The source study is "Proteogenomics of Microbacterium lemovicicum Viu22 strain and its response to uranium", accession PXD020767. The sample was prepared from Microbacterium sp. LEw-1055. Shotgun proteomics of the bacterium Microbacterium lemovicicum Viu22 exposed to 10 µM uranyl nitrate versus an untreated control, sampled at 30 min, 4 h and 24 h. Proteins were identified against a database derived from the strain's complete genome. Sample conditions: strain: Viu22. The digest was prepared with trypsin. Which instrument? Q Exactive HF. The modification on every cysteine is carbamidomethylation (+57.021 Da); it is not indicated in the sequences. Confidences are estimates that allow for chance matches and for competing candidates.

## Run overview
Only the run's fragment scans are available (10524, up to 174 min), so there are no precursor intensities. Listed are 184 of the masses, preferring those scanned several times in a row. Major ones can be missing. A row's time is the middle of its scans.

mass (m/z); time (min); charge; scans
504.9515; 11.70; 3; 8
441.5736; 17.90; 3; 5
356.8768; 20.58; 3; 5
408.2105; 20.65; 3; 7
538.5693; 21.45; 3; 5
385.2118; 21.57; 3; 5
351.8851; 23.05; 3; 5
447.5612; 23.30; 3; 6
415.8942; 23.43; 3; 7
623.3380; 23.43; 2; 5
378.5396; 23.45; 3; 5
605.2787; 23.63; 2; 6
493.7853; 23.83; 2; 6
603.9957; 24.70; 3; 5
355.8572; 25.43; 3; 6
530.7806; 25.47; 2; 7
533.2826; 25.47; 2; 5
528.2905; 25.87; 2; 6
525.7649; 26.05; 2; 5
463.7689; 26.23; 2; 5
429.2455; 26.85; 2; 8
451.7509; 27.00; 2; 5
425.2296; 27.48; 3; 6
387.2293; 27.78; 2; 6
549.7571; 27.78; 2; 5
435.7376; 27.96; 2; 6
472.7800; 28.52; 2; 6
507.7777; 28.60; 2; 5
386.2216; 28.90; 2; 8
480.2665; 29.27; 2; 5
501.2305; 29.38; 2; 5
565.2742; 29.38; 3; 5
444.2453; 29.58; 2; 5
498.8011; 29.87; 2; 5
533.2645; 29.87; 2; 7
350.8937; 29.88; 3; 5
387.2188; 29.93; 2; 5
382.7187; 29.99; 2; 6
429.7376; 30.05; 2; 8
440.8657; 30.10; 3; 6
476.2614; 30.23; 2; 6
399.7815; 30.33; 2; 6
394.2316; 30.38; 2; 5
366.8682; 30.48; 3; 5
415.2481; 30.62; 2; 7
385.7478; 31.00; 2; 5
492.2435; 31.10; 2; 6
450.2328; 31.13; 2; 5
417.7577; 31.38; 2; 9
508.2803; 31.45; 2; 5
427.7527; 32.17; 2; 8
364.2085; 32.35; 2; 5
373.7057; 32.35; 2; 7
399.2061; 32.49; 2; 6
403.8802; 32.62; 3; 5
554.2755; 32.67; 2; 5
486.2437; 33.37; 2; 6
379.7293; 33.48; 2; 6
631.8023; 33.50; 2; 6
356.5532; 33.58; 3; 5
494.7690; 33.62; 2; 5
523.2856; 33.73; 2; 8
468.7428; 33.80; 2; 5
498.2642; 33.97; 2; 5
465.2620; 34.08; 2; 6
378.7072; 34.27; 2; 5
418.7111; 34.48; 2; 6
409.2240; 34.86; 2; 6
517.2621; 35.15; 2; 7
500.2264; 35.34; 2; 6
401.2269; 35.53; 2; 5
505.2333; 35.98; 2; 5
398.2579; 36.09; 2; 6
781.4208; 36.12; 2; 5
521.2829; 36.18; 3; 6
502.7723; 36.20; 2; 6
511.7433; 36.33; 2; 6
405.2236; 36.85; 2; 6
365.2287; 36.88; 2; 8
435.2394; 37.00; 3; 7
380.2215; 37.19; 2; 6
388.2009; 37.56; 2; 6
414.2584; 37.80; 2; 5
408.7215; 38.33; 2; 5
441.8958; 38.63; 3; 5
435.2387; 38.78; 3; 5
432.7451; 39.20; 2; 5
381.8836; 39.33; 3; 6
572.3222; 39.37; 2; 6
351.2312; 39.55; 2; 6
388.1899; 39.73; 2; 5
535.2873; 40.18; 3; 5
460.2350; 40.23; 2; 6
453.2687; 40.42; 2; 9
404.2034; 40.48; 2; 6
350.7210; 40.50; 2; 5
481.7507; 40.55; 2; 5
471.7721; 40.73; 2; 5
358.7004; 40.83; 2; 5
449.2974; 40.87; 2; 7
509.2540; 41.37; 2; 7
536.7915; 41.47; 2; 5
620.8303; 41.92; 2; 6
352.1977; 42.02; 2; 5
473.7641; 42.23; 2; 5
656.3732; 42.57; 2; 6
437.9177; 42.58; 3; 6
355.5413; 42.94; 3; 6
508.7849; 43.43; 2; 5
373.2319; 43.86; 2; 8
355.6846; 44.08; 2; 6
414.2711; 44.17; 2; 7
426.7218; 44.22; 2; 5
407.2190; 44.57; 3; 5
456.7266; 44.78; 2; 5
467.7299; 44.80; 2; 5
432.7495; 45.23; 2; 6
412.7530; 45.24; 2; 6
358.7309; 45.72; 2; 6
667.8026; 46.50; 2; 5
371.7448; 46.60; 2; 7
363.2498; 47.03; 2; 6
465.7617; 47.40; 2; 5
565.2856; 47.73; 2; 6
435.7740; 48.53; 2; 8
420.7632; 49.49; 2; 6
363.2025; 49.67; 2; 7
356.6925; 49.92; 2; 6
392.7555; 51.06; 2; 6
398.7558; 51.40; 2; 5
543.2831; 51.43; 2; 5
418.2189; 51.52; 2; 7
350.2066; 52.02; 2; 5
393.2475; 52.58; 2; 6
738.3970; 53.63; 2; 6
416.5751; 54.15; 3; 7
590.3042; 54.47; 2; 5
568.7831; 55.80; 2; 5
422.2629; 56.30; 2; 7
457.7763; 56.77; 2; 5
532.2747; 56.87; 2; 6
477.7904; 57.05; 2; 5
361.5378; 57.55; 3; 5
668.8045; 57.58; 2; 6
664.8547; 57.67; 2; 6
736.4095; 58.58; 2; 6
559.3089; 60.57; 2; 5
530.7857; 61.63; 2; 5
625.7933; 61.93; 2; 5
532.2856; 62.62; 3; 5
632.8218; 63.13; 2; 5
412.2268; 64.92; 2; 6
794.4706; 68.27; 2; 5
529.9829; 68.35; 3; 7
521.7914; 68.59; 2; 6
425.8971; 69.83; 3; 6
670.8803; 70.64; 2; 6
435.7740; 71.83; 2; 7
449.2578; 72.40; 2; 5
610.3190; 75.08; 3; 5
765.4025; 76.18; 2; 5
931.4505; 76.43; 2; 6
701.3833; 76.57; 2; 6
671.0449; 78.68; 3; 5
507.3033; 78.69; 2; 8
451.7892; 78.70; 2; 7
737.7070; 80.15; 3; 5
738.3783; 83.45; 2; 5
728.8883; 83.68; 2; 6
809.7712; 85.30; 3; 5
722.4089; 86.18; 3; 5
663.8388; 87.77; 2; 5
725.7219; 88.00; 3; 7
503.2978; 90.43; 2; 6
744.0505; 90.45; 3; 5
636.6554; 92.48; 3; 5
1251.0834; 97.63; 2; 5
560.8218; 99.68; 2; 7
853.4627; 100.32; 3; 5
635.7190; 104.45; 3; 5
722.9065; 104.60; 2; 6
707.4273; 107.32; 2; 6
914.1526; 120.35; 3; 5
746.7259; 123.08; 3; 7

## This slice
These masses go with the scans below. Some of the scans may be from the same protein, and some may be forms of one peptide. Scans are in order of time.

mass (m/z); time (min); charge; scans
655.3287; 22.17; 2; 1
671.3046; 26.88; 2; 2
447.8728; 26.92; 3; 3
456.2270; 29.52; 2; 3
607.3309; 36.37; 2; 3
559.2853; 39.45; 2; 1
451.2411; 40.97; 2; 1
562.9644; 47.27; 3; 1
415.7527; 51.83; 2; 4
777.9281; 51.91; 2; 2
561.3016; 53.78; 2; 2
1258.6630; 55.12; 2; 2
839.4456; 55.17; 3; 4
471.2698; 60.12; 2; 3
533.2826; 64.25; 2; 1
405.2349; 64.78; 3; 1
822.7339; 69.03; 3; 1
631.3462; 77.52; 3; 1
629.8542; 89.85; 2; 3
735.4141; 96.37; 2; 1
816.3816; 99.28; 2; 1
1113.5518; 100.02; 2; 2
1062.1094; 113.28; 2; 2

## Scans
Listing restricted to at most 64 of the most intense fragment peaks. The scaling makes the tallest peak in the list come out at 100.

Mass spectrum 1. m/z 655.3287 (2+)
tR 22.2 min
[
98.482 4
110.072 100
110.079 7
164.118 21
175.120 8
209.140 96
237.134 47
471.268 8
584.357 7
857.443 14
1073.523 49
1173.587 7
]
Interpretation: HVSESGEIPAGAR
Estimated confidence: 90%
Fragment matches: [(110.072, "imm. H"), (175.120, "y1"), (209.140, "a2"), (237.134, "b2"), (471.268, "y5"), (584.357, "y6"), (857.443, "y9"), (1073.523, "y11")]

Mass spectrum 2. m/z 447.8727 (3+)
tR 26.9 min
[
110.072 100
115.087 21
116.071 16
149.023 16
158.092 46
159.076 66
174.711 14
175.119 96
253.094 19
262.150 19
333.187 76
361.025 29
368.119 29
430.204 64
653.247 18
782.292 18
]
Interpretation: DAVHDDELNASR
Estimated confidence: 90%
Fragment matches: [(110.072, "imm. H"), (158.092, "y1-NH3"), (159.076, "a2"), (175.119, "y1"), (253.094, "int HD"), (262.150, "y2"), (333.187, "y3"), (368.119, "int HDD"), (430.204, "y4-NH3"), (653.247, "b6"), (782.292, "b7")]

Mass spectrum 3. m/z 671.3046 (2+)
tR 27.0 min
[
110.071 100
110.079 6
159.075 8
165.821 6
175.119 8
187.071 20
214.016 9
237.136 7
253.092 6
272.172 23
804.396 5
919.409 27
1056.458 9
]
Interpretation: DAVHDDELNASR
Estimated confidence: 90%
Fragment matches: [(110.071, "imm. H"), (159.075, "a2"), (175.119, "y1"), (187.071, "b2"), (237.136, "int VH"), (253.092, "int HD"), (919.409, "y8"), (1056.458, "y9")]

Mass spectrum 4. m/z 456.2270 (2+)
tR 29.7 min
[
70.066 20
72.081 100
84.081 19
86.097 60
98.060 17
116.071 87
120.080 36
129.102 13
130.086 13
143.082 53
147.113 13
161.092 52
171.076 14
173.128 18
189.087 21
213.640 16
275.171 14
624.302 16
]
Interpretation: STVDSFGAK
Estimated confidence: 99%
From: Aconitate hydratase (acnA, A0A147EU82, Microbacterium testaceum)
Fragment matches: [(72.081, "imm. V"), (84.081, "imm. K-NH3"), (120.080, "imm. F"), (129.102, "y1-H2O"), (130.086, "y1-NH3"), (147.113, "y1"), (161.092, "a2"), (171.076, "b2-H2O"), (189.087, "b2"), (275.171, "y3"), (624.302, "y6")]

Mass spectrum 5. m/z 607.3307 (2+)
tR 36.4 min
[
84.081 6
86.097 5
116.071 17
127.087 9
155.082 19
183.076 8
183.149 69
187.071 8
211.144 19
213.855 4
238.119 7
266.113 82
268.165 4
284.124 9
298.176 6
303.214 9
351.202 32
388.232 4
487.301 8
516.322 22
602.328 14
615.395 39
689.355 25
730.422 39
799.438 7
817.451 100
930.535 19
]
Interpretation: EGPLSDVNVRK
Estimated confidence: 99%
Fragment matches: [(84.081, "imm. K-NH3"), (86.097, "imm. L/I"), (127.087, "int GP-CO"), (155.082, "int GP"), (183.149, "int PL-CO"), (187.071, "b2"), (211.144, "int PL"), (266.113, "b3-H2O"), (268.165, "int GPL"), (284.124, "b3"), (298.176, "int PLS"), (303.214, "y2"), (516.322, "y4"), (615.395, "y5"), (730.422, "y6"), (799.438, "y7-H2O"), (817.451, "y7"), (930.535, "y8")]

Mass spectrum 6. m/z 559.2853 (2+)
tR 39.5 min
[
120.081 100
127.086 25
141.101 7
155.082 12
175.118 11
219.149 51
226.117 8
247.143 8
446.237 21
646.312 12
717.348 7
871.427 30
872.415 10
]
Interpretation: FVGPAAEAAER
Estimated confidence: 99%
Fragment matches: [(120.081, "imm. F"), (127.086, "int GP-CO"), (155.082, "int GP"), (175.118, "y1"), (219.149, "a2"), (226.117, "int GPA"), (247.143, "b2"), (446.237, "y4"), (646.312, "y6"), (717.348, "y7"), (871.427, "y9")]

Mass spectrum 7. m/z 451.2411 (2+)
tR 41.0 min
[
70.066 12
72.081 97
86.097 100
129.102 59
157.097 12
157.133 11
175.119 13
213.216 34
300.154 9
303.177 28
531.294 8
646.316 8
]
Interpretation: GVVDIDGAR
Estimated confidence: 99%
Fragment matches: [(72.081, "imm. V"), (86.097, "imm. L/I"), (129.102, "a2"), (157.097, "b2"), (175.119, "y1"), (303.177, "y3"), (646.316, "y6")]

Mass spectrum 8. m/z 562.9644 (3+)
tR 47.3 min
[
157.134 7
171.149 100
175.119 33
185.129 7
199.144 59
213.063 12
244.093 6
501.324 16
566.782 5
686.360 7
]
Interpretation: VVIAGDENSVSDAVRR
Estimated confidence: 90%
Fragment matches: [(157.134, "int IA-CO"), (171.149, "a2"), (175.119, "y1"), (185.129, "int IA"), (199.144, "b2"), (244.093, "int EN"), (501.324, "y4"), (566.782, "y10^2"), (686.360, "y6-NH3")]

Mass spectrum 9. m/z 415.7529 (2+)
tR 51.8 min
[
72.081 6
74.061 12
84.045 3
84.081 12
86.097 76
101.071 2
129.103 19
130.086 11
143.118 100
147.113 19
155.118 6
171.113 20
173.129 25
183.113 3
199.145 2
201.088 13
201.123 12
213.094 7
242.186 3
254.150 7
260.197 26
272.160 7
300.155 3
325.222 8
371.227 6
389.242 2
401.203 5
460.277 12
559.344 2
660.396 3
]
Interpretation: GLTVAELK
Estimated confidence: 99%
Fragment matches: [(72.081, "imm. V"), (74.061, "imm. T"), (84.045, "imm. E-H2O"), (84.081, "imm. K-NH3"), (86.097, "imm. L/I"), (129.103, "y1-H2O"), (130.086, "y1-NH3"), (143.118, "a2"), (147.113, "y1"), (171.113, "b2"), (173.129, "int TV-CO"), (183.113, "int TV-H2O"), (201.088, "int AE"), (201.123, "int TV"), (242.186, "y2-H2O"), (254.150, "b3-H2O"), (260.197, "y2"), (272.160, "b3"), (300.155, "int VAE"), (371.227, "b4"), (389.242, "y3"), (401.203, "int TVAE"), (460.277, "y4"), (559.344, "y5"), (660.396, "y6")]

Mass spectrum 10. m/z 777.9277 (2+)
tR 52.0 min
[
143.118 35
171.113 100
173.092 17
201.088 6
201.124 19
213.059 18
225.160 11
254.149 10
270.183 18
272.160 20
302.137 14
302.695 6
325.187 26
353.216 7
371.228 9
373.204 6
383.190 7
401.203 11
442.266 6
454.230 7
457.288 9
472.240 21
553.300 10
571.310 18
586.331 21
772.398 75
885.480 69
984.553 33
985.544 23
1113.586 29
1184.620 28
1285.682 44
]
Interpretation: VAVTAEVLGEERGPK
Estimated confidence: 99%
Fragment matches: [(143.118, "a2"), (171.113, "b2"), (173.092, "int TA"), (201.088, "int AE"), (201.124, "int VT"), (254.149, "int AVT-H2O"), (270.183, "b3"), (272.160, "int AVT"), (302.137, "int TAE"), (353.216, "b4-H2O"), (371.228, "b4"), (401.203, "int VTAE"), (442.266, "b5"), (457.288, "y4"), (553.300, "b6-H2O"), (571.310, "b6"), (586.331, "y5"), (772.398, "y7"), (885.480, "y8"), (984.553, "y9"), (1113.586, "y10"), (1184.620, "y11"), (1285.682, "y12")]

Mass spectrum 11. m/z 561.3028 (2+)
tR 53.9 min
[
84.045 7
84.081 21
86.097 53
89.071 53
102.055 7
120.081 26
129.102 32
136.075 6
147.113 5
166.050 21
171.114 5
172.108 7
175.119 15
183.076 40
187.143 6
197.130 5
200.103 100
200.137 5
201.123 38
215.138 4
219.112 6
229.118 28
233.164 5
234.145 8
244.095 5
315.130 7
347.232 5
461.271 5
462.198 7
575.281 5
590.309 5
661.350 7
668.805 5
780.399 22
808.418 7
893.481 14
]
Interpretation: AQIFAENISK via the M+1 peak
Estimated confidence: 99%
Fragment matches: [(84.045, "imm. E-H2O"), (84.081, "imm. K-NH3"), (86.097, "imm. L/I"), (102.055, "imm. E"), (120.081, "imm. F"), (129.102, "y1-H2O"), (147.113, "y1"), (172.108, "a2"), (183.076, "b2-NH3"), (200.103, "b2"), (201.123, "int IS"), (219.112, "int FA"), (234.145, "y2"), (244.095, "int EN"), (315.130, "int AEN"), (347.232, "y3"), (461.271, "y4"), (462.198, "int FAEN"), (590.309, "y5"), (661.350, "y6"), (808.418, "y7")]

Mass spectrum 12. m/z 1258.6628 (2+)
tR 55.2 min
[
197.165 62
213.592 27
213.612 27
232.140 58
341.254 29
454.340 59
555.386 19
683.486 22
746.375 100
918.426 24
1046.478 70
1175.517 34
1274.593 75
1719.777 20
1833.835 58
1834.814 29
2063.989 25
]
Interpretation: KVIITKDETTIVEGAGDSGQIEGR
Estimated confidence: 90%
Fragment matches: [(232.140, "y2"), (341.254, "b3"), (454.340, "b4"), (555.386, "b5"), (683.486, "b6"), (746.375, "y7"), (918.426, "y9"), (1046.478, "y11"), (1175.517, "y12"), (1274.593, "y13"), (1833.835, "y18")]

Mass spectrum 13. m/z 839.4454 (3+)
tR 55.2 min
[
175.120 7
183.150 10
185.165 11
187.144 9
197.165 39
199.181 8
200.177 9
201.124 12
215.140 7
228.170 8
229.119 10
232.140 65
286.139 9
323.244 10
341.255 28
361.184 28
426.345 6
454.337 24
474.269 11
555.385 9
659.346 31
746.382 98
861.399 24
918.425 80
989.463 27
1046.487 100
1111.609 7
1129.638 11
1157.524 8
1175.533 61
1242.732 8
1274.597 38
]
Same neutral mass as scan 12, at another charge and at about the same time. The peaks in common include that scan's b4, b5, y2, y7, y9, y11, y12 and y13.
Interpretation: KVIITKDETTIVEGAGDSGQIEGR
Estimated confidence: 99%
Fragment matches: [(175.120, "y1"), (187.144, "int IT-CO"), (200.177, "a2"), (201.124, "int VE-CO"), (215.140, "int IT"), (228.170, "b2"), (229.119, "int VE"), (232.140, "y2"), (286.139, "int VEG"), (323.244, "b3-H2O"), (341.255, "b3"), (361.184, "y3"), (426.345, "a4"), (454.337, "b4"), (474.269, "y4"), (555.385, "b5"), (659.346, "y6"), (746.382, "y7"), (861.399, "y8"), (918.425, "y9"), (989.463, "y10"), (1046.487, "y11"), (1129.638, "b10"), (1157.524, "y12-H2O"), (1175.533, "y12"), (1242.732, "b11"), (1274.597, "y13")]

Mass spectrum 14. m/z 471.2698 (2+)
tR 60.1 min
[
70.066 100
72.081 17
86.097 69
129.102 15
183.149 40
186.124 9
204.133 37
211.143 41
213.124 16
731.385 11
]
Interpretation: LPLIDADGK
Estimated confidence: 90%
Fragment matches: [(70.066, "imm. P"), (86.097, "imm. L/I"), (129.102, "y1-H2O"), (183.149, "a2"), (186.124, "y2-H2O"), (204.133, "y2"), (211.143, "b2"), (731.385, "y7")]

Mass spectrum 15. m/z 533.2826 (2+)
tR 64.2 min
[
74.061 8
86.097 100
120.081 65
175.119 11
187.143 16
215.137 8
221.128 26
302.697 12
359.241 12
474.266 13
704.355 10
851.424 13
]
Interpretation: LTFTEDIAR
Estimated confidence: 99%
Fragment matches: [(74.061, "imm. T"), (86.097, "imm. L/I"), (120.081, "imm. F"), (175.119, "y1"), (187.143, "a2"), (215.137, "b2"), (359.241, "y3"), (474.266, "y4"), (704.355, "y6"), (851.424, "y7")]

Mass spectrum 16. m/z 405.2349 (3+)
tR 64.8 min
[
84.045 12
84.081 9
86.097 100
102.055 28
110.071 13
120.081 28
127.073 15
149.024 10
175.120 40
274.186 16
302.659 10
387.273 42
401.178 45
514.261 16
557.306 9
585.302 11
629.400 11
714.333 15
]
Interpretation: RDELAEIIVR
Estimated confidence: 99%
Fragment matches: [(84.045, "imm. E-H2O"), (86.097, "imm. L/I"), (102.055, "imm. E"), (175.120, "y1"), (274.186, "y2"), (387.273, "y3"), (401.178, "b3"), (514.261, "b4"), (557.306, "a5"), (585.302, "b5"), (629.400, "y5"), (714.333, "b6")]

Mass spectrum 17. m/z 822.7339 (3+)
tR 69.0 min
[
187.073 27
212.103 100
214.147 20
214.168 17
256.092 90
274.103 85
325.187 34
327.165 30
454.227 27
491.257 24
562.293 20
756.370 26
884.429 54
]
Interpretation: ADSVPNLEIETGDIQGAGHASATGR
Estimated confidence: 90%
Fragment matches: [(187.073, "b2"), (212.103, "int PN"), (256.092, "b3-H2O"), (274.103, "b3"), (325.187, "int PNL"), (454.227, "int PNLE"), (491.257, "y5"), (562.293, "y6"), (756.370, "y8"), (884.429, "y10")]

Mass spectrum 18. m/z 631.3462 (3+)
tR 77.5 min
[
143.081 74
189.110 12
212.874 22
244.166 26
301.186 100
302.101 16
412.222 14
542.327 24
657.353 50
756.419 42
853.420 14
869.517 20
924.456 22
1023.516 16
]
Interpretation: AADDAGRPVAVLVDLQGPK
Estimated confidence: 99%
Fragment matches: [(143.081, "b2"), (244.166, "y2"), (301.186, "y3"), (412.222, "y4-NH3"), (542.327, "y5"), (657.353, "y6"), (756.419, "y7"), (853.420, "b9"), (869.517, "y8"), (924.456, "b10"), (1023.516, "b11")]

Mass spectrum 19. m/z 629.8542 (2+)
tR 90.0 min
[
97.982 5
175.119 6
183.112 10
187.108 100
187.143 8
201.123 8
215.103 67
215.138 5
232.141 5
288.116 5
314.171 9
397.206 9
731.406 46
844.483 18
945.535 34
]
Interpretation: DVVTITGEVLGR
Estimated confidence: 99%
Fragment matches: [(175.119, "y1"), (183.112, "int VT-H2O"), (187.108, "a2"), (187.143, "int TI-CO"), (201.123, "int VT"), (215.103, "b2"), (215.138, "int TI"), (232.141, "y2"), (314.171, "b3"), (397.206, "b4-H2O"), (731.406, "y7"), (844.483, "y8"), (945.535, "y9")]

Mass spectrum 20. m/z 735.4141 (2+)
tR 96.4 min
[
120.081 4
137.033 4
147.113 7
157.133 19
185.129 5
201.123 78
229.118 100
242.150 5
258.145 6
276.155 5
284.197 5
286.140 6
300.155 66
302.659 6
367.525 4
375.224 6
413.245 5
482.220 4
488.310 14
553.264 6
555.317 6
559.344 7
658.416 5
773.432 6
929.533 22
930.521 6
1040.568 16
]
Interpretation: DLALQGVDVALVEK
Estimated confidence: 99%
Fragment matches: [(147.113, "y1"), (157.133, "int LA-CO"), (185.129, "int LA"), (201.123, "a2"), (229.118, "b2"), (242.150, "int LQ"), (258.145, "y2-H2O"), (276.155, "y2"), (284.197, "int VAL"), (286.140, "int DVA"), (300.155, "b3"), (375.224, "y3"), (413.245, "b4"), (488.310, "y4"), (559.344, "y5"), (658.416, "y6"), (773.432, "y7"), (929.533, "y9"), (1040.568, "y10-NH3")]

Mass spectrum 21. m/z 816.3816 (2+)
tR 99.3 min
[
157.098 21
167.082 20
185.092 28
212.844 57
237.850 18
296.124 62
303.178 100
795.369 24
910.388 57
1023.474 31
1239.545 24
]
Interpretation: [Gln->pyro-Glu]-QLAPSELDTFEDQR
Estimated confidence: 90%
From: Large ribosomal subunit protein uL29 (rpmC, A0A147EWG0, Microbacterium testaceum)
Fragment matches: [(157.098, "int PS-CO"), (167.082, "int PS-H2O"), (185.092, "int PS"), (303.178, "y2"), (795.369, "y6"), (910.388, "y7"), (1023.474, "y8"), (1239.545, "y10")]

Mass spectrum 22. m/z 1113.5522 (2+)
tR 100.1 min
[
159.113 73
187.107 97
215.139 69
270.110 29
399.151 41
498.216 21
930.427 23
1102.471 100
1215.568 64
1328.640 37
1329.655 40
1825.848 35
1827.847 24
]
Interpretation: SVLTPGDEVLLGDDVYGGTYR
Estimated confidence: 90%
Fragment matches: [(159.113, "a2"), (187.107, "b2"), (215.139, "int LT"), (399.151, "int PGDE"), (498.216, "int PGDEV"), (930.427, "y8"), (1102.471, "y10"), (1215.568, "y11"), (1328.640, "y12"), (1825.848, "y17")]

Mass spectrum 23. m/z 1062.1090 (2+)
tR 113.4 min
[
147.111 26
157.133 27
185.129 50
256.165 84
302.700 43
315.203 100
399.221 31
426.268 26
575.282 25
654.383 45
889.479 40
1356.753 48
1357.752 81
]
Interpretation: LAALGIDLPVVATPAGSYVPAK
Estimated confidence: 90%
Fragment matches: [(147.111, "y1"), (157.133, "a2"), (185.129, "b2"), (256.165, "b3"), (315.203, "y3"), (399.221, "int LGID"), (426.268, "b5"), (575.282, "int PAGSYV"), (654.383, "b7"), (889.479, "y9"), (1356.753, "y14")]

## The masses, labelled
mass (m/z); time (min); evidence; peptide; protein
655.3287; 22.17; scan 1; HVSESGEIPAGAR; -
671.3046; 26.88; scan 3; DAVHDDELNASR; -
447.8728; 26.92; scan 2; DAVHDDELNASR; -
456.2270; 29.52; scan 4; STVDSFGAK; acnA
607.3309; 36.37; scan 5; EGPLSDVNVRK; -
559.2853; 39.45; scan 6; FVGPAAEAAER; -
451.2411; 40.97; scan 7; GVVDIDGAR; -
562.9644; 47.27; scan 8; VVIAGDENSVSDAVRR; -
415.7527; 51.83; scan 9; GLTVAELK; -
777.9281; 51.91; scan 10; VAVTAEVLGEERGPK; -
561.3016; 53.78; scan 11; AQIFAENISK via the M+1 peak; -
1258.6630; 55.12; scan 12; KVIITKDETTIVEGAGDSGQIEGR; -
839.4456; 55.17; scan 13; KVIITKDETTIVEGAGDSGQIEGR; -
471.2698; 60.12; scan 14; LPLIDADGK; -
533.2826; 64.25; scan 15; LTFTEDIAR; -
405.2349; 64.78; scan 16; RDELAEIIVR; -
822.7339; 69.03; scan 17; ADSVPNLEIETGDIQGAGHASATGR; -
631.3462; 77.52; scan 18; AADDAGRPVAVLVDLQGPK; -
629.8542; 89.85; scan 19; DVVTITGEVLGR; -
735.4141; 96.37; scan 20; DLALQGVDVALVEK; -
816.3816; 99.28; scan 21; [Gln->pyro-Glu]-QLAPSELDTFEDQR; rpmC
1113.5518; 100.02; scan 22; SVLTPGDEVLLGDDVYGGTYR; -
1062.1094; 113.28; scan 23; LAALGIDLPVVATPAGSYVPAK; -